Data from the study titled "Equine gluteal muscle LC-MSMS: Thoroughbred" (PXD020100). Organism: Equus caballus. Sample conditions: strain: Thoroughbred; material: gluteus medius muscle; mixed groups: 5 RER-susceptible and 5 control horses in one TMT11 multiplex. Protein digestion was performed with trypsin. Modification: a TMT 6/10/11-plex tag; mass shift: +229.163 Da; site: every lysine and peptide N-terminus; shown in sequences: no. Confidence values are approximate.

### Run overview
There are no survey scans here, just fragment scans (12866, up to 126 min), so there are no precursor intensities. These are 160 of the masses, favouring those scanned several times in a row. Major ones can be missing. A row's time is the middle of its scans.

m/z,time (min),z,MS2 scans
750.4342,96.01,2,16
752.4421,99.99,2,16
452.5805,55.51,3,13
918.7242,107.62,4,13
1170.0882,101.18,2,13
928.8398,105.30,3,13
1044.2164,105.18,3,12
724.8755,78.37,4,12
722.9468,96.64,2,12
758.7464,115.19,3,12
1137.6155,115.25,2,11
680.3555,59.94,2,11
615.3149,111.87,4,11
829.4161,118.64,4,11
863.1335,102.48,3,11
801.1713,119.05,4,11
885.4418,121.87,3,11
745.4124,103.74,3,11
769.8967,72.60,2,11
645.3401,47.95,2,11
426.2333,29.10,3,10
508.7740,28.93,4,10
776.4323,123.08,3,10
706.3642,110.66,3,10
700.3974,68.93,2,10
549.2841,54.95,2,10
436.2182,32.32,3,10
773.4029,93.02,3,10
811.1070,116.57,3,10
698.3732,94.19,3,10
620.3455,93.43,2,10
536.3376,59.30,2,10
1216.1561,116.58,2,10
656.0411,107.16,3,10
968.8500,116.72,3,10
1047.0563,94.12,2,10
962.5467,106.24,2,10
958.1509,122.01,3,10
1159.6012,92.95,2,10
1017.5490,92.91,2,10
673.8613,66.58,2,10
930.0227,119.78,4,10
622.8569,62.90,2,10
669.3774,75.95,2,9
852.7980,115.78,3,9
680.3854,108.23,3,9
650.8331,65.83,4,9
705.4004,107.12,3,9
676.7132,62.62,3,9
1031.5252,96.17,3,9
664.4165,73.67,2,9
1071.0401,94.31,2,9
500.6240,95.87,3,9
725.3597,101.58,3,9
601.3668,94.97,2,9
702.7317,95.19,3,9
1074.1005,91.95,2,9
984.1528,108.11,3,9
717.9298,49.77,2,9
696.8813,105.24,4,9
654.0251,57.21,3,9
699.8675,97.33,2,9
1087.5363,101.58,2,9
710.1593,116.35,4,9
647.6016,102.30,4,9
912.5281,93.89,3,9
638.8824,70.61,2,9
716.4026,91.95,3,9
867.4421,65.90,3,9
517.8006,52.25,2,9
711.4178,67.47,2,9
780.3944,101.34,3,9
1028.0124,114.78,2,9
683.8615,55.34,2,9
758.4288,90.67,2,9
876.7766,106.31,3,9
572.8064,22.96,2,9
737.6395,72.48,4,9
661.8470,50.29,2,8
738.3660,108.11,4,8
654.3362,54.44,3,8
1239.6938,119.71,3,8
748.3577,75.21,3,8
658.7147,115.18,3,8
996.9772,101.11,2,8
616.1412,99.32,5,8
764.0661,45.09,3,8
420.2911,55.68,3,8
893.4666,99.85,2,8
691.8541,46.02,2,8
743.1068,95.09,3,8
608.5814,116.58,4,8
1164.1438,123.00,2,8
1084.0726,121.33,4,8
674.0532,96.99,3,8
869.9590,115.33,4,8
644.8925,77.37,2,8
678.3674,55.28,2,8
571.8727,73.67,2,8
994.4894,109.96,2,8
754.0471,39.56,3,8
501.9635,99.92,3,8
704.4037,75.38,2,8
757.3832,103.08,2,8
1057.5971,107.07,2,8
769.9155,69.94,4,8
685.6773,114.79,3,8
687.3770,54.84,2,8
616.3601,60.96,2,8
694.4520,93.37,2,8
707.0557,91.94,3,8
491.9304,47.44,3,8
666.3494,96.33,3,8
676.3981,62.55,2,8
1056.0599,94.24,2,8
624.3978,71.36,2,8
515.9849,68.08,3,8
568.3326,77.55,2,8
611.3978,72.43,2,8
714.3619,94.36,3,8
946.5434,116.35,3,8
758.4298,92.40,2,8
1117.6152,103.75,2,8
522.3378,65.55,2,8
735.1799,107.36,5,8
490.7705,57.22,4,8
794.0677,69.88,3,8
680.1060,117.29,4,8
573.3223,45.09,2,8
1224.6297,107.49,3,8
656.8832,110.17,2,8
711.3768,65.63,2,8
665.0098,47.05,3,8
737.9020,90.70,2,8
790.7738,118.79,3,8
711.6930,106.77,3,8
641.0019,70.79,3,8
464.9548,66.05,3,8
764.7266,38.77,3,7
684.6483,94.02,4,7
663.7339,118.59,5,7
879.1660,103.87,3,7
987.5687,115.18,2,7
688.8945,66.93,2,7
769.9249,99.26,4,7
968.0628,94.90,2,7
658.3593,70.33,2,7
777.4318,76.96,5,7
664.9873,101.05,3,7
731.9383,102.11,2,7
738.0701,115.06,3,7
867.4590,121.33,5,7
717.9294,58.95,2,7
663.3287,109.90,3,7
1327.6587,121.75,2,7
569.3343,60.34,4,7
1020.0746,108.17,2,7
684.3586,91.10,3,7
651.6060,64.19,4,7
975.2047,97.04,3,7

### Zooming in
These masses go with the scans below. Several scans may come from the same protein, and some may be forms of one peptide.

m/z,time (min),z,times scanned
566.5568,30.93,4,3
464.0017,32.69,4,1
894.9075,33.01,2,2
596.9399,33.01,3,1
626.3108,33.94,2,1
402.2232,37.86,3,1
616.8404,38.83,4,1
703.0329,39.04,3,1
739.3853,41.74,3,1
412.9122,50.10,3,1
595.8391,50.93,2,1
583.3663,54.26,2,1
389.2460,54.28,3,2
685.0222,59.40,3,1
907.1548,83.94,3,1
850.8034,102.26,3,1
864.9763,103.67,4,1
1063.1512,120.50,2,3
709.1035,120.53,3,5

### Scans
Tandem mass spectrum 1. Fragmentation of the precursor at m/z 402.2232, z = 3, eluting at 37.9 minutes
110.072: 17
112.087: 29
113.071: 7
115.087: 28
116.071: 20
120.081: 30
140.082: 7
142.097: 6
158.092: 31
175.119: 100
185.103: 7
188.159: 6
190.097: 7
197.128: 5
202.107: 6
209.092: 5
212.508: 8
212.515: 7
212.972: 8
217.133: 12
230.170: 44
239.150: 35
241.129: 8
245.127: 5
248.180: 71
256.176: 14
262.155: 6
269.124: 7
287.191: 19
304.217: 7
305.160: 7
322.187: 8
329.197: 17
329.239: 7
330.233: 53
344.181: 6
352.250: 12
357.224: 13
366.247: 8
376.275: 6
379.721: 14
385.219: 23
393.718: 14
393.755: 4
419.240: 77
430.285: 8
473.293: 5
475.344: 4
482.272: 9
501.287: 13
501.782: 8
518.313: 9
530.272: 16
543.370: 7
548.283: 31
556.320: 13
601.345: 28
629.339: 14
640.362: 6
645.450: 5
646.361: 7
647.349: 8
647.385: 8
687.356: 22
Fragment assignments: 175.12 = y1+ +R; 322.19 = y2+ +F; 419.24 = y3+ +P; 548.28 = y4+ +E; 287.19 = b1+ +G; 501.29 = b3+ +DV; 329.20 = b4++ +R; 393.72 = b5++ +E; 158.09 = y1-NH3+; 305.16 = y2-NH3+; 530.27 = y4-H2O+; 687.36 = y5-NH3+; 344.18 = y5-NH3++; 640.36 = b4-NH3+; 473.29 = a3+; 385.22 = internal VRE; 482.27 = internal VREP; 112.09 = imm R-NH3; 120.08 = imm F; 230.17 = cleaved tag
Ranking:
#1 GDVREPFR (prob. 0.99)
Source protein: NAD(P)H-hydrate epimerase (NAXE, A0A3Q2LNW9)

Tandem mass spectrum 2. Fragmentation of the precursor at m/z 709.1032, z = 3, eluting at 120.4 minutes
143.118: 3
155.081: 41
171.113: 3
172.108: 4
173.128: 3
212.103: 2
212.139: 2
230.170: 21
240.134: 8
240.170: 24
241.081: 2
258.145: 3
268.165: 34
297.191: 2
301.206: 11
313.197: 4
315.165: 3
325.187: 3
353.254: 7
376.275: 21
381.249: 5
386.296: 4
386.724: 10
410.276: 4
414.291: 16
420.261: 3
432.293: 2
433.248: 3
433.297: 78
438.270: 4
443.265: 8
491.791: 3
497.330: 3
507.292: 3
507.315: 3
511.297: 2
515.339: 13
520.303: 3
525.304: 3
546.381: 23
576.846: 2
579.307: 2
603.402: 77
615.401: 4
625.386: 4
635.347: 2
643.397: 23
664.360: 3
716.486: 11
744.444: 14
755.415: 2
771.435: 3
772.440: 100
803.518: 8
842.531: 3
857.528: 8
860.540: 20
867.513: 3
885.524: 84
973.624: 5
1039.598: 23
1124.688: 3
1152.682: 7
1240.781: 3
Fragment assignments: 376.28 = y1+ +K; 433.30 = y2+ +G; 546.38 = y3+ +L; 603.40 = y4+ +G; 716.49 = y5+ +L; 803.52 = y6+ +S; 860.54 = y7+ +G; 973.62 = y8+ +L; 1240.78 = y11+ +PGL; 301.21 = b1+ +A; 414.29 = b2+ +I; 515.34 = b3+ +T; 643.40 = b4+ +Q; 772.44 = b5+ +E; 885.52 = b6+ +L; 1039.60 = b8+ +PG; 1152.68 = b9+ +L; 842.53 = y7-H2O+; 497.33 = b3-H2O+; 625.39 = b4-H2O+; 755.42 = b5-NH3+; 867.51 = b6-H2O+; 386.30 = a2+; 615.40 = a4+; 744.44 = a5+; 857.53 = a6+; 1124.69 = a9+; 143.12 = internal GL-CO; 155.08 = internal PG; 171.11 = internal GL; 240.13 = internal LGS-H2O; 258.15 = internal LGS; 268.17 = internal LPG; 315.17 = internal GSLG; 381.25 = internal LPGL; 438.27 = internal PGLLG; 525.30 = internal PGLLGS; 230.17 = cleaved tag
Ranking:
#1 AITQELPGLLGSLGLGK (prob. 0.99)
Source protein: Sarcalumenin (SRL, F6WRB4)

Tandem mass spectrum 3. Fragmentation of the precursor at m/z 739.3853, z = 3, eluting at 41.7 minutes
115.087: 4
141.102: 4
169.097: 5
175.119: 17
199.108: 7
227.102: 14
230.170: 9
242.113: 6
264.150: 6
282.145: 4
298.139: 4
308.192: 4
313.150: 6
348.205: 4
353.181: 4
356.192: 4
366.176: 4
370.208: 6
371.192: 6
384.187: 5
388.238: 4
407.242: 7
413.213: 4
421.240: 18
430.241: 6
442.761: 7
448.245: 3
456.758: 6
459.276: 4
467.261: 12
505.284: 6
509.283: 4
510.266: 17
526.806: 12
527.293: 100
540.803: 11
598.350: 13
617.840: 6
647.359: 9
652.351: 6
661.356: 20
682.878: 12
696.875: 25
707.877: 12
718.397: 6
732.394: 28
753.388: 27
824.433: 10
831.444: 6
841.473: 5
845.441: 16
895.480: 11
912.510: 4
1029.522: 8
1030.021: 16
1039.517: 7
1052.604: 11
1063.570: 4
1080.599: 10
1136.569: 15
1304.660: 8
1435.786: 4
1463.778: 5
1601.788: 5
Fragment assignments: 175.12 = y1+ +R; 430.24 = y4+ +PSA; 527.29 = y5+ +P; 264.15 = y5++; 753.39 = y7+ +PE; 824.43 = y8+ +A; 1039.52 = y11+ +GSA; 1136.57 = y12+ +P; 1304.66 = y14+ +PA; 1601.79 = y17+ +PEA; 388.24 = b2+ +SA; 459.28 = b3+ +A; 308.19 = b4++ +R; 841.47 = b6+ +PE; 421.24 = b6++; 912.51 = b7+ +A; 456.76 = b7++; 505.28 = b8++ +P; 1080.60 = b9+ +A; 540.80 = b9++; 617.84 = b11++ +PG; 661.36 = b12++ +S; 696.88 = b13++ +A; 1463.78 = b14+ +A; 732.39 = b14++; 845.44 = b16++ +PE; 413.21 = y4-NH3+; 509.28 = y5-H2O+; 510.27 = y5-NH3+; 598.35 = b4-NH3+; 348.21 = b5-NH3++; 448.25 = b7-NH3++; 1063.57 = b9-NH3+; 652.35 = b12-H2O++; 1052.60 = a9+; 1435.79 = a14+; 141.10 = internal AP-CO; 169.10 = internal AP; 199.11 = internal PE-CO; 227.10 = internal PE; 242.11 = internal PGS; 282.15 = internal PPS; 298.14 = internal PEA; 313.15 = internal APGS; 353.18 = internal PPSA; 384.19 = internal PGSAA; 230.17 = cleaved tag
Ranking:
#1 SAARPEAPAPGSAAPEPPSAR (prob. 0.99)
Source protein: Synaptopodin 2-like protein (SYNPO2L, F7DZH1)

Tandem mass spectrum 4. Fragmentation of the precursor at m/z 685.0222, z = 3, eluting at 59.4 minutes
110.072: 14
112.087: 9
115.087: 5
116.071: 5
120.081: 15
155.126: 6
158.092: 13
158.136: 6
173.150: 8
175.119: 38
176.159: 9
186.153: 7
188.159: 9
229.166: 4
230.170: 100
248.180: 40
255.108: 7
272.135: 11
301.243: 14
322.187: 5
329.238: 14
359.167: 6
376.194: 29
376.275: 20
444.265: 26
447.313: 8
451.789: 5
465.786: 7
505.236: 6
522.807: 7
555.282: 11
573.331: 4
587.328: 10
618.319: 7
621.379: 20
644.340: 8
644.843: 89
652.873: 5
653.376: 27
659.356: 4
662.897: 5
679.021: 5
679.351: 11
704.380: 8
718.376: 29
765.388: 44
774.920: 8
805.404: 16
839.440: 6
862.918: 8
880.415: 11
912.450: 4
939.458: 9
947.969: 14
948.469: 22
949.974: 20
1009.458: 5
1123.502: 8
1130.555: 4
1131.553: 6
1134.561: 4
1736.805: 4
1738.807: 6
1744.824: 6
Fragment assignments: 175.12 = y1+ +R; 376.19 = y3+ +SN; 505.24 = y4+ +E; 618.32 = y5+ +L; 765.39 = y6+ +F; 880.42 = y7+ +D; 1009.46 = y8+ +E; 1123.50 = y9+ +N; 805.40 = y11++ +KE; 862.92 = y12++ +D; 329.24 = b1+ +V; 444.27 = b2+ +D; 465.79 = b4++ +KE; 522.81 = b5++ +N; 587.33 = b6++ +E; 644.84 = b7++ +D; 718.38 = b8++ +F; 774.92 = b9++ +L; 839.44 = b10++ +E; 158.09 = y1-NH3+; 272.14 = y2-NH3+; 359.17 = y3-NH3+; 301.24 = a1+; 679.02 = p-H2O+++; 679.35 = p-NH3+++; 112.09 = imm R-NH3; 120.08 = imm F; 230.17 = cleaved tag
Ranking:
#1 VDKENEDFLESNR (prob. 0.99)
Source protein: Ceruloplasmin (CP, F6PQ46)

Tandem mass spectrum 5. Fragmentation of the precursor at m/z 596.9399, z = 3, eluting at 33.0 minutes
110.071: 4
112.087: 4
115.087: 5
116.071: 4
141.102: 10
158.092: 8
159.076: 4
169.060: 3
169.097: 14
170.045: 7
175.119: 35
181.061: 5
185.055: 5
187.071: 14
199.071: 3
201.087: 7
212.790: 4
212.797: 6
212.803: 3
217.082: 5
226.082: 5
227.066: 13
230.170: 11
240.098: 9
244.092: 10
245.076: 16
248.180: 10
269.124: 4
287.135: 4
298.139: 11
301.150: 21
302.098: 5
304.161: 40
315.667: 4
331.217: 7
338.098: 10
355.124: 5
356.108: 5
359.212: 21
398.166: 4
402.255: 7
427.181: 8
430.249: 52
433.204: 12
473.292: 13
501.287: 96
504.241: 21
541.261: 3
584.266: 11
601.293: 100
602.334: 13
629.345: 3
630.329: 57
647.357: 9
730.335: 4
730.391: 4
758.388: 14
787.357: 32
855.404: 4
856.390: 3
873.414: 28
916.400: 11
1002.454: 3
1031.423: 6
Fragment assignments: 175.12 = y1+ +R; 304.16 = y2+ +E; 433.20 = y3+ +E; 504.24 = y4+ +A; 601.29 = y5+ +P; 301.15 = y5++; 730.34 = y6+ +E; 787.36 = y7+ +G; 916.40 = y8+ +E; 1031.42 = y9+ +D; 359.21 = b1+ +E; 430.25 = b2+ +A; 501.29 = b3+ +A; 630.33 = b4+ +E; 758.39 = b5+ +Q; 873.41 = b6+ +D; 1002.45 = b7+ +E; 158.09 = y1-NH3+; 287.14 = y2-NH3+; 584.27 = y5-NH3+; 855.40 = b6-H2O+; 856.39 = b6-NH3+; 331.22 = a1+; 402.26 = a2+; 473.29 = a3+; 602.33 = a4+; 730.39 = a5+; 141.10 = internal PA-CO; 159.08 = internal EG-CO; 169.06 = internal EG-H2O; 169.10 = internal PA; 187.07 = internal EG; 201.09 = internal AE; 217.08 = internal DE-CO; 227.07 = internal DE-H2O; 244.09 = internal QD; 245.08 = internal DE; 298.14 = internal EPA; 302.10 = internal DEG; 427.18 = internal EPAE; 112.09 = imm R-NH3; 230.17 = cleaved tag
Ranking:
#1 EAAEQDEGEPAEER (prob. 0.99)
Source protein: Junctional sarcoplasmic reticulum protein 1 (JSRP1, A0A3Q2L7Y3)

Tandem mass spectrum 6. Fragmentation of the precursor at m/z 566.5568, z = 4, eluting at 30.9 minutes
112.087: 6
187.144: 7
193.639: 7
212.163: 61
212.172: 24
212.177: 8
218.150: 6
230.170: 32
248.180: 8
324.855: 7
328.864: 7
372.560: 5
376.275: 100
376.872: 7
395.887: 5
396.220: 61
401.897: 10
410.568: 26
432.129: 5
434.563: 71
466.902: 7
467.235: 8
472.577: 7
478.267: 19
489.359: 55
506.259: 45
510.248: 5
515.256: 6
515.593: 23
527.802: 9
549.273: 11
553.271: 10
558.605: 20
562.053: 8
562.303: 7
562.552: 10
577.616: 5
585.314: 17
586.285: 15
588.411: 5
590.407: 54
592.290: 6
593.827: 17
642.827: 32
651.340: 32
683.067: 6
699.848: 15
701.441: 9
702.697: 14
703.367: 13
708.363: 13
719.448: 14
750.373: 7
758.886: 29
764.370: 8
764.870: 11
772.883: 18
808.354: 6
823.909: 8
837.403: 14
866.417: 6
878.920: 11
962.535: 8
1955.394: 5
Fragment assignments: 376.28 = y1+ +K; 489.36 = y2+ +I; 590.41 = y3+ +T; 719.45 = y4+ +E; 962.54 = y6+ +NE; 193.64 = b1++ +R; 324.86 = b7+++; 593.83 = b9++ +VD; 396.22 = b9+++; 651.34 = b10++ +D; 434.56 = b10+++; 708.36 = b11++ +N; 472.58 = b11+++; 772.88 = b12++ +E; 515.59 = b12+++; 837.40 = b13++ +E; 558.61 = b13+++; 592.29 = b14+++ +T; 701.44 = y4-H2O+; 478.27 = b7-NH3++; 527.80 = b8-NH3++; 585.31 = b9-NH3++; 642.83 = b10-NH3++; 699.85 = b11-NH3++; 764.37 = b12-NH3++; 878.92 = b14-H2O++; 562.05 = p-H2O++++; 562.30 = p-NH3++++; 112.09 = imm R-NH3; 230.17 = cleaved tag; 562.55 = p-NH3++++ 13C; 764.87 = b12-NH3++ 13C
Ranking:
#1 RGQTSGRVDDNEETIK (prob. 0.99)
Source protein: Adenylate kinase isoenzyme 1 (AK1, A0A3Q2IFY3)

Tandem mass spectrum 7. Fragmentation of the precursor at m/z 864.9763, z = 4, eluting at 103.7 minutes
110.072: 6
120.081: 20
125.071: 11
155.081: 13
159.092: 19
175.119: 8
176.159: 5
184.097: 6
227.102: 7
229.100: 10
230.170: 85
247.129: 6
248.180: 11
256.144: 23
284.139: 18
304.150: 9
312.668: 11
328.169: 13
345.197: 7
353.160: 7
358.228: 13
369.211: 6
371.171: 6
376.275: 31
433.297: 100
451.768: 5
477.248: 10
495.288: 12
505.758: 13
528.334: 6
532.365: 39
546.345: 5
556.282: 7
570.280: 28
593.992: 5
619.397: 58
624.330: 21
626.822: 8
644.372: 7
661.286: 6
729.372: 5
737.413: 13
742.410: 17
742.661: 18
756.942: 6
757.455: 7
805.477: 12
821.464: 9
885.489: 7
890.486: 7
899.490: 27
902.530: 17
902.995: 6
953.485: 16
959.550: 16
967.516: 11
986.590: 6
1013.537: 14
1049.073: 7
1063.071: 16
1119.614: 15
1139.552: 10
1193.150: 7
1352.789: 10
Fragment assignments: 376.28 = y1+ +K; 433.30 = y2+ +G; 532.37 = y3+ +V; 619.40 = y4+ +S; 805.48 = y5+ +W; 902.53 = y6+ +P; 451.77 = y6++; 959.55 = y7+ +G; 358.23 = b1+ +Q; 495.29 = b2+ +H; 624.33 = b3+ +E; 312.67 = b3++; 737.41 = b4+ +I; 369.21 = b4++; 953.49 = b6+ +TD; 477.25 = b6++; 505.76 = b7++ +G; 1139.55 = b8+ +E; 570.28 = b8++; 626.82 = b9++ +I; 899.49 = b12++ +TSK; 1013.54 = b14++ +PM; 1063.07 = b15++ +V; 1119.61 = b16++ +L; 1193.15 = b17++ +F; 890.49 = b12-H2O++; 155.08 = internal GP; 229.10 = internal PM; 256.14 = internal PW-CO; 284.14 = internal PW; 328.17 = internal PMV; 353.16 = internal PWS-H2O; 371.17 = internal PWS; 528.33 = internal TSK-H2O; 546.35 = internal TSK; 110.07 = imm H; 120.08 = imm F; 159.09 = imm W; 230.17 = cleaved tag
Ranking:
#1 QHEITDGEITSKPMVLFLGPWSVGK (prob. 0.99)
Source protein: Sarcalumenin (SRL, F6WRB4)

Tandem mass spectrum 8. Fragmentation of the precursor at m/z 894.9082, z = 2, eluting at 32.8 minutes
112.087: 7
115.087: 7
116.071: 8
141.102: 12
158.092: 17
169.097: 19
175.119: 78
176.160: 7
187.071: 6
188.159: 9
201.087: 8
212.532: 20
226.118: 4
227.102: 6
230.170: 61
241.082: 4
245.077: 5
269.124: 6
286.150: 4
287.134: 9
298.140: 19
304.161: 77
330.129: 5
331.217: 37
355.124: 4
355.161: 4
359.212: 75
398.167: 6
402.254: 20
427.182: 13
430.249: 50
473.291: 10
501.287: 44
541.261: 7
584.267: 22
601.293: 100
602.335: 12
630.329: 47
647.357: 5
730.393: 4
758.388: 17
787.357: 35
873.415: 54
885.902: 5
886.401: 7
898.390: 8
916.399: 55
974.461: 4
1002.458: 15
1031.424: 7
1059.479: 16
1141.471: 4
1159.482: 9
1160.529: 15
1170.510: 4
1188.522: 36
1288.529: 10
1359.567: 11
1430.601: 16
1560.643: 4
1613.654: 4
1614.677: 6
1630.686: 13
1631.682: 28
Same neutral mass as scan 5, in a different charge state and at about the same time. The peaks in common include that scan's b6+, b7+, y1+, y2+, y5+, y7+, y8+ and y9+.
Fragment assignments: 175.12 = y1+ +R; 304.16 = y2+ +E; 601.29 = y5+ +PAE; 787.36 = y7+ +GE; 916.40 = y8+ +E; 1031.42 = y9+ +D; 1159.48 = y10+ +Q; 1288.53 = y11+ +E; 1359.57 = y12+ +A; 1430.60 = y13+ +A; 359.21 = b1+ +E; 430.25 = b2+ +A; 501.29 = b3+ +A; 630.33 = b4+ +E; 758.39 = b5+ +Q; 873.42 = b6+ +D; 1002.46 = b7+ +E; 1059.48 = b8+ +G; 1188.52 = b9+ +E; 158.09 = y1-NH3+; 286.15 = y2-H2O+; 287.13 = y2-NH3+; 584.27 = y5-NH3+; 898.39 = y8-H2O+; 1141.47 = y10-H2O+; 1170.51 = b9-H2O+; 331.22 = a1+; 402.25 = a2+; 473.29 = a3+; 602.34 = a4+; 730.39 = a5+; 974.46 = a7+; 1160.53 = a9+; 885.90 = p-H2O++; 886.40 = p-NH3++; 141.10 = internal PA-CO; 169.10 = internal PA; 187.07 = internal EG; 201.09 = internal AE; 227.10 = internal EP; 245.08 = internal DE; 298.14 = internal EPA; 330.13 = internal AEE; 355.16 = internal GEPA; 427.18 = internal EPAE; 112.09 = imm R-NH3; 230.17 = cleaved tag
Ranking:
#1 EAAEQDEGEPAEER (prob. 0.99)
Source protein: Junctional sarcoplasmic reticulum protein 1 (JSRP1, A0A3Q2L7Y3)

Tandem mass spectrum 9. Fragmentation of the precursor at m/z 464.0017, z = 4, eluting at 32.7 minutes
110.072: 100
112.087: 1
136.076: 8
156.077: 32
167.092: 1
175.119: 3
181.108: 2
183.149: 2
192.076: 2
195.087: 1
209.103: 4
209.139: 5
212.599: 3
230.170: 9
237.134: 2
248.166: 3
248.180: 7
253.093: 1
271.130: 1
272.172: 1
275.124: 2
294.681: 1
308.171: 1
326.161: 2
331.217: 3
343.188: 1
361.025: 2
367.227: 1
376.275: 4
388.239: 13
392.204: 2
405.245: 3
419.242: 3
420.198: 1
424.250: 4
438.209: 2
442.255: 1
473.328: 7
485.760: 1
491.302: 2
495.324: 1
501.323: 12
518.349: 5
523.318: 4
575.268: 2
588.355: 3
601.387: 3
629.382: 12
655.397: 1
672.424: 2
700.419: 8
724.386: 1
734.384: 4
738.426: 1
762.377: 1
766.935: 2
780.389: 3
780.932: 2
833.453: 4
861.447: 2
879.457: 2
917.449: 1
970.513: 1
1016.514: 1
Fragment assignments: 156.08 = y1+ +H; 575.27 = y6+; 917.45 = y8+ +WR; 1016.51 = y9+ +V; 331.22 = b1+ +T; 388.24 = b2+ +G; 501.32 = b3+ +L; 629.38 = b4+ +Q; 700.42 = b5+ +A; 419.24 = b6++ +H; 780.93 = b13++; 275.12 = y2-H2O+; 473.33 = a3+; 601.39 = a4+; 672.42 = a5+; 167.09 = internal GH-CO; 181.11 = internal AH-CO; 195.09 = internal GH; 209.10 = internal AH; 209.14 = internal HV-CO; 237.13 = internal HV; 308.17 = internal AHV; 343.19 = internal WR; 420.20 = internal PGAGH; 442.26 = internal VWR; 110.07 = imm H; 112.09 = imm R-NH3; 230.17 = cleaved tag
Ranking:
#1 TGLQAHVWRPGAGHH (prob. 0.99)
Source protein: Synaptopodin 2-like protein (SYNPO2L, F7DZH1)

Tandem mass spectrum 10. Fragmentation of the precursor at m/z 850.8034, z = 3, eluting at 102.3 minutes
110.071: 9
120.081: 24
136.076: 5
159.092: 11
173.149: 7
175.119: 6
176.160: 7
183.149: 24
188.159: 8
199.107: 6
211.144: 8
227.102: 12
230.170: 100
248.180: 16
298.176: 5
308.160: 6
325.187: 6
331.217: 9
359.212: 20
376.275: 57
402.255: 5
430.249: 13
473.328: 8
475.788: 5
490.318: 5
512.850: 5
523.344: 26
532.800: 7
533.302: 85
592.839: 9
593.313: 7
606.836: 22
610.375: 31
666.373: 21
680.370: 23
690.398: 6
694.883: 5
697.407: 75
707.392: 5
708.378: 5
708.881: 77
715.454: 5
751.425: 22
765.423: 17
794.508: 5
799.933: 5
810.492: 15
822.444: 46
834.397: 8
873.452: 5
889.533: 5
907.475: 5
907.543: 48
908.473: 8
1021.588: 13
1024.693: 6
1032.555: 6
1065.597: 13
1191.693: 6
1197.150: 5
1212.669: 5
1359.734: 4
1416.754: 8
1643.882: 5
Fragment assignments: 376.28 = y1+ +K; 523.34 = y2+ +F; 610.38 = y3+ +S; 697.41 = y4+ +S; 810.49 = y5+ +I; 907.54 = y6+ +P; 1021.59 = y7+ +N; 1191.69 = y9+ +GI; 359.21 = b1+ +E; 430.25 = b2+ +A; 593.31 = b3+ +Y; 475.79 = b4++ +K; 1065.60 = b5+ +D; 533.30 = b5++; 1212.67 = b6+ +F; 606.84 = b6++; 1359.73 = b7+ +F; 680.37 = b7++; 1416.75 = b8+ +G; 708.88 = b8++; 765.42 = b9++ +I; 1643.88 = b10+ +N; 822.44 = b10++; 889.53 = y6-H2O+; 331.22 = a1+; 402.26 = a2+; 183.15 = internal PI-CO; 211.14 = internal PI; 298.18 = internal PIS; 325.19 = internal INP; 707.39 = internal AYKD; 120.08 = imm F; 136.08 = imm Y; 230.17 = cleaved tag
Ranking:
#1 EAYKDFFGINPISSFK (prob. 0.99)
Source protein: Sarcalumenin (SRL, F6WRB4)

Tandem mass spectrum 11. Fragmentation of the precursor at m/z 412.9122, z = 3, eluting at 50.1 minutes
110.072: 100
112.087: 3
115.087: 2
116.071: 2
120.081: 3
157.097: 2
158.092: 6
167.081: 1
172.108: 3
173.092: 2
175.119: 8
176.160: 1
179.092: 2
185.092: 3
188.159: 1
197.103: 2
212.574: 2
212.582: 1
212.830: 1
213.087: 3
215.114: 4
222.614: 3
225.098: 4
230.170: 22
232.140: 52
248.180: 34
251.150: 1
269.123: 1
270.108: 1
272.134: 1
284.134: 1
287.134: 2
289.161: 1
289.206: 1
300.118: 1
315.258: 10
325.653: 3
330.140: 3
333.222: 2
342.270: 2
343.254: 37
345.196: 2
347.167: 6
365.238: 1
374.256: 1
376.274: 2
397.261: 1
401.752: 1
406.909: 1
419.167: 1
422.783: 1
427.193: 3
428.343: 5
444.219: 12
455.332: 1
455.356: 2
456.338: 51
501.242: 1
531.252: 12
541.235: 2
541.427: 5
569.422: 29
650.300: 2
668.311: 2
Fragment assignments: 175.12 = y1+ +R; 232.14 = y2+ +G; 347.17 = y3+ +D; 444.22 = y4+ +P; 222.61 = y4++; 531.25 = y5+ +S; 668.31 = y6+ +H; 343.25 = b1+ +L; 456.34 = b2+ +L; 569.42 = b3+ +L; 397.26 = b5++ +HS; 158.09 = y1-NH3+; 215.11 = y2-NH3+; 330.14 = y3-NH3+; 427.19 = y4-NH3+; 650.30 = y6-H2O+; 325.65 = y6-H2O++; 315.26 = a1+; 428.34 = a2+; 541.43 = a3+; 406.91 = p-H2O+++; 157.10 = internal SP-CO; 167.08 = internal SP-H2O; 185.09 = internal SP; 197.10 = internal HS-CO; 213.09 = internal PD; 225.10 = internal HS; 251.15 = internal LH; 270.11 = internal PDG; 300.12 = internal SPD; 110.07 = imm H; 112.09 = imm R-NH3; 230.17 = cleaved tag
Ranking:
#1 LLLHSPDGR (prob. 0.99)
Source protein: Sarcalumenin (SRL, F6WRB4)

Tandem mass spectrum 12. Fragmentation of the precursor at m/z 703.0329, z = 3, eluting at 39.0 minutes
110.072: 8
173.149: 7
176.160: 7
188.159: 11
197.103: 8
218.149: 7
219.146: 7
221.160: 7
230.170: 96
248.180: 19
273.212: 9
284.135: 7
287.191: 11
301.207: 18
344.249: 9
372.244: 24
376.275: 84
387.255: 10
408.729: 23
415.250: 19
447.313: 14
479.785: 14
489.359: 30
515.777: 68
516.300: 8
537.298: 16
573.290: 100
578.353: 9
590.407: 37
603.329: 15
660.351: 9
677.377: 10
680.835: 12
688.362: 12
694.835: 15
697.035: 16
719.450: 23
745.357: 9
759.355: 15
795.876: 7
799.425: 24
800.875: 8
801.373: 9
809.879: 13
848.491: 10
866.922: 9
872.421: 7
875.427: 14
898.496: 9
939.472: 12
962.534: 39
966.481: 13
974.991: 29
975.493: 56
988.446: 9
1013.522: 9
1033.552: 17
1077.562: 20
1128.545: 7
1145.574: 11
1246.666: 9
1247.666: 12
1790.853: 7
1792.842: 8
Relative to scan 6, the neutral mass is about 156.12 Da lighter. Recurring here: scan 6's y1+, y2+, y3+, y4+ and y6+. Moved by the same mass, divided by the ion's charge: scan 6's b9++ to 515.78 (b8++ here), b10++ to 573.29 (b9++ here), b12++ to 694.84 (b11++ here), b13++ to 759.36 (b12++ here).
Fragment assignments: 376.28 = y1+ +K; 489.36 = y2+ +I; 590.41 = y3+ +T; 719.45 = y4+ +E; 848.49 = y5+ +E; 962.53 = y6+ +N; 1077.56 = y7+ +D; 287.19 = b1+ +G; 415.25 = b2+ +Q; 516.30 = b3+ +T; 603.33 = b4+ +S; 660.35 = b5+ +G; 408.73 = b6++ +R; 515.78 = b8++ +VD; 1145.57 = b9+ +D; 573.29 = b9++; 694.84 = b11++ +NE; 759.36 = b12++ +E; 809.88 = b13++ +T; 799.43 = b6-NH3+; 898.50 = b7-NH3+; 1013.52 = b8-NH3+; 1128.55 = b9-NH3+; 800.88 = b13-H2O++; 387.26 = a2+; 697.04 = p-H2O+++; 230.17 = cleaved tag; 801.37 = b13-H2O++ 13C
Ranking:
#1 GQTSGRVDDNEETIK (prob. 0.99)
Source protein: Adenylate kinase isoenzyme 1 (AK1, A0A3Q2IFY3)

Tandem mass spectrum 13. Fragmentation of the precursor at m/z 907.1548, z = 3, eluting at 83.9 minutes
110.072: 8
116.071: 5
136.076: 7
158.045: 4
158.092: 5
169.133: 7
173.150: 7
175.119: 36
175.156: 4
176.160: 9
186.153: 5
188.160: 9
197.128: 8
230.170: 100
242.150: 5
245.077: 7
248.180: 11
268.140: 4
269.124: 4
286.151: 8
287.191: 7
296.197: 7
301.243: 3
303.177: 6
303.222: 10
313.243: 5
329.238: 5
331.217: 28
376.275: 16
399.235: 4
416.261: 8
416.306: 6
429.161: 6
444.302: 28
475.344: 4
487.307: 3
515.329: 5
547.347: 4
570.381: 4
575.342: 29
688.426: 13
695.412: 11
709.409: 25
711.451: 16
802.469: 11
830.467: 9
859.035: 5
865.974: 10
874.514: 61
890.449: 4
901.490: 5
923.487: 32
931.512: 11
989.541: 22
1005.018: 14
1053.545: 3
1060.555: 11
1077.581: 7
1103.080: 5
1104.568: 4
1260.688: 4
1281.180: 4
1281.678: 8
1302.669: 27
Fragment assignments: 175.12 = y1+ +R; 303.18 = y2+ +Q; 416.26 = y3+ +L; 515.33 = y4+ +V; 711.45 = y6+ +PV; 874.51 = y7+ +Y; 989.54 = y8+ +D; 1104.57 = y9+ +D; 1302.67 = y11+ +PT; 830.47 = y12++ +K; 331.22 = b1+ +T; 444.30 = b2+ +L; 575.34 = b3+ +M; 688.43 = b4+ +L; 802.47 = b5+ +N; 931.51 = b6+ +E; 1060.56 = b7+ +E; 709.41 = b8++ +K; 865.97 = b11++ +PTD; 923.49 = b12++ +D; 1005.02 = b13++ +Y; 1053.55 = b14++ +P; 1103.08 = b15++ +V; 158.09 = y1-NH3+; 286.15 = y2-NH3+; 399.24 = y3-NH3+; 303.22 = a1+; 416.31 = a2+; 547.35 = a3+; 901.49 = p-NH3+++; 169.13 = internal PV-CO; 197.13 = internal PV; 242.15 = internal LQ; 296.20 = internal PVV; 429.16 = internal PTDD; 487.31 = internal EK; 136.08 = imm Y; 230.17 = cleaved tag
Ranking:
#1 TLMLNEEKPTDDYPVVLQR (prob. 0.99)
Source protein: Sarcalumenin (SRL, F6WRB4)

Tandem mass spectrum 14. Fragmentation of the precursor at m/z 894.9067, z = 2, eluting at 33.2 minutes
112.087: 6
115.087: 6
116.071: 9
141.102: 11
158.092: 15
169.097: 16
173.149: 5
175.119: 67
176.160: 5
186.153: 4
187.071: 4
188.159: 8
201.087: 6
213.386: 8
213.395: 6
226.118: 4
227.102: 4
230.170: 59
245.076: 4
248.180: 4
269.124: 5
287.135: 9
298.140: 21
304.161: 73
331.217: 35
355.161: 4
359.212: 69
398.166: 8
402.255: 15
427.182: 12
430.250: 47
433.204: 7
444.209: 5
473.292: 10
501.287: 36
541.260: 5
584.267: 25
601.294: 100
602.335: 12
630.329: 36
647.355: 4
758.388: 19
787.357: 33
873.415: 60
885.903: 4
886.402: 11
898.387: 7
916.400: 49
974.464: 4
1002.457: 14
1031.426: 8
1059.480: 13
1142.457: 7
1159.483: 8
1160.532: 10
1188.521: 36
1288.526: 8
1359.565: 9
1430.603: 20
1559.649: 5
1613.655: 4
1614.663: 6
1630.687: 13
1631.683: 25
The same neutral mass as scan 5, at another charge and at about the same time. Recurring here: that scan's b7+, y1+, y2+, y3+, y5+, y7+, y8+ and y9+.
Fragment assignments: 175.12 = y1+ +R; 304.16 = y2+ +E; 433.20 = y3+ +E; 601.29 = y5+ +PA; 787.36 = y7+ +GE; 916.40 = y8+ +E; 1031.43 = y9+ +D; 1159.48 = y10+ +Q; 1288.53 = y11+ +E; 1359.57 = y12+ +A; 1430.60 = y13+ +A; 359.21 = b1+ +E; 430.25 = b2+ +A; 501.29 = b3+ +A; 630.33 = b4+ +E; 758.39 = b5+ +Q; 873.42 = b6+ +D; 1002.46 = b7+ +E; 1059.48 = b8+ +G; 1188.52 = b9+ +E; 158.09 = y1-NH3+; 287.14 = y2-NH3+; 584.27 = y5-NH3+; 898.39 = y8-H2O+; 1142.46 = y10-NH3+; 331.22 = a1+; 402.26 = a2+; 473.29 = a3+; 602.34 = a4+; 974.46 = a7+; 1160.53 = a9+; 885.90 = p-H2O++; 886.40 = p-NH3++; 141.10 = internal PA-CO; 169.10 = internal PA; 187.07 = internal EG; 201.09 = internal AE; 227.10 = internal EP; 245.08 = internal DE; 298.14 = internal EPA; 355.16 = internal GEPA; 427.18 = internal EPAE; 112.09 = imm R-NH3; 230.17 = cleaved tag
Ranking:
#1 EAAEQDEGEPAEER (prob. 0.99)
Source protein: Junctional sarcoplasmic reticulum protein 1 (JSRP1, A0A3Q2L7Y3)

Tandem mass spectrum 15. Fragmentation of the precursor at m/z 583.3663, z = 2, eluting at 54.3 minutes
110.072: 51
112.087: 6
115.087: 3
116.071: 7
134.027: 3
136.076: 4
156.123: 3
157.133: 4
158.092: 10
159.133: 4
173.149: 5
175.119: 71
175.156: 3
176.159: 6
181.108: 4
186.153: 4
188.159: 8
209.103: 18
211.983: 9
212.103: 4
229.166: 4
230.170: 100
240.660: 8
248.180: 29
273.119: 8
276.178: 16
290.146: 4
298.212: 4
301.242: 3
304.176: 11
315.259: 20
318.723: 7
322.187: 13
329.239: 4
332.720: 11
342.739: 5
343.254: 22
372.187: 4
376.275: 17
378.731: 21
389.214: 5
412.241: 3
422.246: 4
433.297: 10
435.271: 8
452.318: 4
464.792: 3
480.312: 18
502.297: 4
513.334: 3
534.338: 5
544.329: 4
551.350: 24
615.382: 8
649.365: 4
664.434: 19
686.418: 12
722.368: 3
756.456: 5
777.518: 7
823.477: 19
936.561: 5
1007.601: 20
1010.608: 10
Fragment assignments: 175.12 = y1+ +R; 290.15 = y2+ +D; 389.21 = y3+ +V; 502.30 = y4+ +L; 615.38 = y5+ +L; 686.42 = y6+ +A; 823.48 = y7+ +H; 412.24 = y7++; 343.25 = b1+ +I; 480.31 = b2+ +H; 551.35 = b3+ +A; 664.43 = b4+ +L; 332.72 = b4++; 777.52 = b5+ +L; 158.09 = y1-NH3+; 273.12 = y2-NH3+; 372.19 = y3-NH3+; 315.26 = a1+; 452.32 = a2+; 181.11 = internal HA-CO; 209.10 = internal HA; 298.21 = internal ALL; 322.19 = internal HAL; 435.27 = internal HALL; 110.07 = imm H; 112.09 = imm R-NH3; 230.17 = cleaved tag
Ranking:
#1 IHALLVDR (prob. 0.99)
Source protein: Sarcalumenin (SRL, F6WRB4)

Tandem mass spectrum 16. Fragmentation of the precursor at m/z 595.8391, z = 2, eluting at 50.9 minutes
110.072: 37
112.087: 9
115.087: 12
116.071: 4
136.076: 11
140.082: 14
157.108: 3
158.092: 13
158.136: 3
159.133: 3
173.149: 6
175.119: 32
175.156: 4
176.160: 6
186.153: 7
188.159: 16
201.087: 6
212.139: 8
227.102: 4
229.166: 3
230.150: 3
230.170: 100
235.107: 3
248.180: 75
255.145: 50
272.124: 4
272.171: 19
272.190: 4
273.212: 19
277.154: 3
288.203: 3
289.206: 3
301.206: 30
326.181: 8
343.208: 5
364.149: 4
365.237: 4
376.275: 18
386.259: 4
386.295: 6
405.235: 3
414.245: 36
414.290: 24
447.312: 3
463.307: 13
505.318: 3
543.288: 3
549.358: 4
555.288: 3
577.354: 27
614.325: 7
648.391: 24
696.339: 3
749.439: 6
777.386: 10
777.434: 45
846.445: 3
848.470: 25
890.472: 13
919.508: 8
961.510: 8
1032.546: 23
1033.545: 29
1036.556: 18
Fragment assignments: 175.12 = y1+ +R; 272.17 = y2+ +P; 343.21 = y3+ +A; 414.25 = y4+ +A; 543.29 = y5+ +E; 614.33 = y6+ +A; 777.39 = y7+ +Y; 890.47 = y8+ +L; 301.21 = b1+ +A; 414.29 = b2+ +L; 577.35 = b3+ +Y; 648.39 = b4+ +A; 777.43 = b5+ +E; 848.47 = b6+ +A; 919.51 = b7+ +A; 157.11 = y1-H2O+; 158.09 = y1-NH3+; 255.15 = y2-NH3+; 326.18 = y3-NH3+; 273.21 = a1+; 386.30 = a2+; 549.36 = a3+; 749.44 = a5+; 201.09 = internal AE; 235.11 = internal YA; 272.12 = internal AEA; 277.15 = internal LY; 364.15 = internal YAE; 112.09 = imm R-NH3; 136.08 = imm Y; 230.17 = cleaved tag
Ranking:
#1 ALYAEAAPR (prob. 0.99)
Source protein: Sarcalumenin (SRL, F6WRB4)

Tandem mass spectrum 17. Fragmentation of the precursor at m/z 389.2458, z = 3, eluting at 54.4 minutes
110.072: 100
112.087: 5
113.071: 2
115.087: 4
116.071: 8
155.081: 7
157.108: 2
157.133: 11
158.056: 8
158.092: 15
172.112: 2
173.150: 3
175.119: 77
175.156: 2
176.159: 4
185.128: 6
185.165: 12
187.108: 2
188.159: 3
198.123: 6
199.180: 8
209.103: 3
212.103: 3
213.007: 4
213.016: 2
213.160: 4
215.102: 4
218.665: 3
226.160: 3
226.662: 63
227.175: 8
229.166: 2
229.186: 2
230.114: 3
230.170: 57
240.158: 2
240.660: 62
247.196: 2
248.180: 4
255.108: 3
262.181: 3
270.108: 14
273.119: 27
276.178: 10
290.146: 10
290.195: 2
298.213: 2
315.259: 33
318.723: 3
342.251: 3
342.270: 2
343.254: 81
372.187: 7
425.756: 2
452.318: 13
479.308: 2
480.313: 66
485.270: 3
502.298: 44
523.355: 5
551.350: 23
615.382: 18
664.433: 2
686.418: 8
Same neutral mass as scan 15, at another charge and at about the same time. Shared peaks include that scan's b2+, b3+, b4+, y1+, y2+, y4+, y5+ and y6+.
Fragment assignments: 175.12 = y1+ +R; 290.15 = y2+ +D; 502.30 = y4+ +LV; 615.38 = y5+ +L; 686.42 = y6+ +A; 343.25 = b1+ +I; 480.31 = b2+ +H; 240.66 = b2++; 551.35 = b3+ +A; 276.18 = b3++; 664.43 = b4+ +L; 157.11 = y1-H2O+; 158.09 = y1-NH3+; 273.12 = y2-NH3+; 372.19 = y3-NH3+; 485.27 = y4-NH3+; 315.26 = a1+; 452.32 = a2+; 523.36 = a3+; 157.13 = internal AL-CO; 185.13 = internal AL; 185.17 = internal LV-CO; 187.11 = internal VD-CO; 199.18 = internal LL-CO; 209.10 = internal HA; 213.16 = internal LV; 215.10 = internal VD; 227.18 = internal LL; 298.21 = internal ALL; 110.07 = imm H; 112.09 = imm R-NH3; 230.17 = cleaved tag
Ranking:
#1 IHALLVDR (prob. 0.99)
Source protein: Sarcalumenin (SRL, F6WRB4)

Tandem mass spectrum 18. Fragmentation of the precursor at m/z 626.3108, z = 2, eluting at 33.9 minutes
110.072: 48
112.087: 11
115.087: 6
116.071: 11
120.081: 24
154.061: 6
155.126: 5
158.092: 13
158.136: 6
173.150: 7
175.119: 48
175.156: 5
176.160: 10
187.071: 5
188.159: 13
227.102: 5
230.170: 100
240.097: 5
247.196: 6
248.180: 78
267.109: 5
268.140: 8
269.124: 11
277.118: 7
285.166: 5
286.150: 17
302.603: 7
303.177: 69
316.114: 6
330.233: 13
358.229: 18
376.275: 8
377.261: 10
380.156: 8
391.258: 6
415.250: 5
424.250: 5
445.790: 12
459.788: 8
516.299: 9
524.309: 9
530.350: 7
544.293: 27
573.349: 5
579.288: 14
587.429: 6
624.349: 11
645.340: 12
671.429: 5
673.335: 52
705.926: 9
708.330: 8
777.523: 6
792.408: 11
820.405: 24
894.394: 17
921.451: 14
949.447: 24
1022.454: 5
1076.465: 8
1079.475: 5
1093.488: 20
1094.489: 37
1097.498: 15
Fragment assignments: 175.12 = y1+ +R; 303.18 = y2+ +Q; 579.29 = y4+ +FE; 708.33 = y5+ +E; 894.39 = y7+ +GE; 358.23 = b1+ +Q; 415.25 = b2+ +G; 544.29 = b3+ +E; 673.34 = b4+ +E; 820.41 = b5+ +F; 949.45 = b6+ +E; 158.09 = y1-NH3+; 285.17 = y2-H2O+; 286.15 = y2-NH3+; 330.23 = a1+; 516.30 = a3+; 645.34 = a4+; 792.41 = a5+; 921.45 = a6+; 316.11 = internal GEE; 112.09 = imm R-NH3; 120.08 = imm F; 230.17 = cleaved tag
Ranking:
#1 QGEEFEQR (prob. 0.99)
Source protein: Adenylate kinase isoenzyme 1 (AK1, A0A3Q2IFY3)

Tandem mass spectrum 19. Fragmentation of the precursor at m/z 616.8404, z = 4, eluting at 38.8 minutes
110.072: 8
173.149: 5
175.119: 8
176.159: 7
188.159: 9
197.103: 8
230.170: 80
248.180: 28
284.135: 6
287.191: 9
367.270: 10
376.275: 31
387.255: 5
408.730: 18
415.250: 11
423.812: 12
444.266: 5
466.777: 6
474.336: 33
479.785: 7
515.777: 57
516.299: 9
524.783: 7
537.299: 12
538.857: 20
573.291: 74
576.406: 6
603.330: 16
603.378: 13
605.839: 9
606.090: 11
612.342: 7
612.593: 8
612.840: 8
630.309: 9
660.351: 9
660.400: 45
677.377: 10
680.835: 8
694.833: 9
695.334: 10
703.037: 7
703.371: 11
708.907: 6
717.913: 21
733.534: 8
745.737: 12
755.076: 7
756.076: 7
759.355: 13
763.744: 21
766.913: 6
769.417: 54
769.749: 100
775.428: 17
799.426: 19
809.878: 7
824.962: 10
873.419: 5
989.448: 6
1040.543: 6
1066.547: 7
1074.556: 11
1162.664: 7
Compared with scan 12, this peptide measures about 357.26 Da heavier. Shared peaks include that scan's b5+, b6++, b8++, b9++, b11++, b12++, b13++ and y1+.
Fragment assignments: 376.28 = y1+ +K; 733.53 = y2+ +K; 367.27 = y2++; 423.81 = y3++ +I; 474.34 = y4++ +T; 538.86 = y5++ +E; 603.38 = y6++ +E; 660.40 = y7++ +N; 717.91 = y8++ +D; 775.43 = y9++ +D; 824.96 = y10++ +V; 287.19 = b1+ +G; 415.25 = b2+ +Q; 516.30 = b3+ +T; 603.33 = b4+ +S; 660.35 = b5+ +G; 408.73 = b6++ +R; 515.78 = b8++ +VD; 573.29 = b9++ +D; 630.31 = b10++ +N; 694.83 = b11++ +E; 759.36 = b12++ +E; 809.88 = b13++ +T; 708.91 = y8-H2O++; 766.91 = y9-NH3++; 799.43 = b6-NH3+; 387.26 = a2+; 612.34 = p-H2O++++; 612.59 = p-NH3++++; 230.17 = cleaved tag; 612.84 = p-NH3++++ 13C; 695.33 = b11++ 13C
Ranking:
#1 GQTSGRVDDNEETIKK (prob. 0.99)
Source protein: Adenylate kinase isoenzyme 1 (AK1, A0A3Q2IFY3)

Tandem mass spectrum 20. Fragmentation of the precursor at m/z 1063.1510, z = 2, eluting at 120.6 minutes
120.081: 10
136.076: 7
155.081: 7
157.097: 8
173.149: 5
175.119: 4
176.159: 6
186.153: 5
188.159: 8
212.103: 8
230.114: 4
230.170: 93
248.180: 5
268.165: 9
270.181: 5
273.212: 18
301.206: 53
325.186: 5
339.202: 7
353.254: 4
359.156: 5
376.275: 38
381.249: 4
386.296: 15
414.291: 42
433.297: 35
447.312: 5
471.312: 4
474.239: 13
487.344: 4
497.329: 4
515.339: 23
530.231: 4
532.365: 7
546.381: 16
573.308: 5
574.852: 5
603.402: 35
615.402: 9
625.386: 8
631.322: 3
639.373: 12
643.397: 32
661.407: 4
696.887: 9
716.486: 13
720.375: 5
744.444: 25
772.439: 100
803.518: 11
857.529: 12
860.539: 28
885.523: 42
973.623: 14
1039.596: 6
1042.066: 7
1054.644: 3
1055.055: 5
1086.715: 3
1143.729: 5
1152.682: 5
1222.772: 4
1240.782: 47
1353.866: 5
Same neutral mass as scan 2, in a different charge state and at about the same time. Recurring here: that scan's y2+, y3+, y4+, y5+, y6+, y7+, y8+ and y11+.
Fragment assignments: 376.28 = y1+ +K; 433.30 = y2+ +G; 546.38 = y3+ +L; 603.40 = y4+ +G; 716.49 = y5+ +L; 803.52 = y6+ +S; 860.54 = y7+ +G; 973.62 = y8+ +L; 1086.72 = y9+ +L; 1143.73 = y10+ +G; 1240.78 = y11+ +P; 1353.87 = y12+ +L; 301.21 = b1+ +A; 414.29 = b2+ +I; 515.34 = b3+ +T; 643.40 = b4+ +Q; 772.44 = b5+ +E; 885.52 = b6+ +L; 1039.60 = b8+ +PG; 1152.68 = b9+ +L; 1222.77 = y11-H2O+; 497.33 = b3-H2O+; 625.39 = b4-H2O+; 273.21 = a1+; 386.30 = a2+; 487.34 = a3+; 615.40 = a4+; 744.44 = a5+; 857.53 = a6+; 1054.64 = p-NH3++; 155.08 = internal PG; 212.10 = internal TQ-H2O; 230.11 = internal TQ; 268.17 = internal LPG; 359.16 = internal TQE; 381.25 = internal LPGL; 230.17 = cleaved tag
Ranking:
#1 AITQELPGLLGSLGLGK (prob. 0.99)
Source protein: Sarcalumenin (SRL, F6WRB4)

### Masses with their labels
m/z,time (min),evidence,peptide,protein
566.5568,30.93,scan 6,RGQTSGRVDDNEETIK,AK1
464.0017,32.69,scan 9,TGLQAHVWRPGAGHH,SYNPO2L
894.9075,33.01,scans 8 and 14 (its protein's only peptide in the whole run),EAAEQDEGEPAEER,JSRP1 (rests on one peptide)
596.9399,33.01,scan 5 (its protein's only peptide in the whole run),EAAEQDEGEPAEER,JSRP1 (rests on one peptide)
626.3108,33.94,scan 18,QGEEFEQR,AK1
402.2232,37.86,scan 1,GDVREPFR,NAXE
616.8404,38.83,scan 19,GQTSGRVDDNEETIKK,AK1
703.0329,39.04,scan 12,GQTSGRVDDNEETIK,AK1
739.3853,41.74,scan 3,SAARPEAPAPGSAAPEPPSAR,SYNPO2L
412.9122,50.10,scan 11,LLLHSPDGR,SRL
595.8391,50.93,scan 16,ALYAEAAPR,SRL
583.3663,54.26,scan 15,IHALLVDR,SRL
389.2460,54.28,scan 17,IHALLVDR,SRL
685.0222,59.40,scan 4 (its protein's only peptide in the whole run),VDKENEDFLESNR,Ceruloplasmin (F6PQ46) (rests on one peptide)
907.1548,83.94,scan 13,TLMLNEEKPTDDYPVVLQR,SRL
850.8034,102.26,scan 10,EAYKDFFGINPISSFK,SRL
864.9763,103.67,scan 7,QHEITDGEITSKPMVLFLGPWSVGK,SRL
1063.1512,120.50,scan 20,AITQELPGLLGSLGLGK,SRL
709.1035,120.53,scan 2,AITQELPGLLGSLGLGK,SRL

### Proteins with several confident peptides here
- Scans 2, 7, 10, 11, 13, 15, 16, 17 and 20: 7 peptides of Sarcalumenin (SRL, F6WRB4). These scans cover residues 55-63, 67-75, 400-418, 441-465, 701-708, 758-773 and 793-809 of its 832 residues.
- Scans 3 and 9: 2 peptides of Synaptopodin 2-like protein (SYNPO2L, F7DZH1). These scans cover residues 639-659 and 1017-1031 of its 1031 residues.
- Scans 6, 12, 18 and 19: 4 peptides of Adenylate kinase isoenzyme 1 (AK1, A0A3Q2IFY3). These scans cover residues 187-194 and 218-234 of its 280 residues.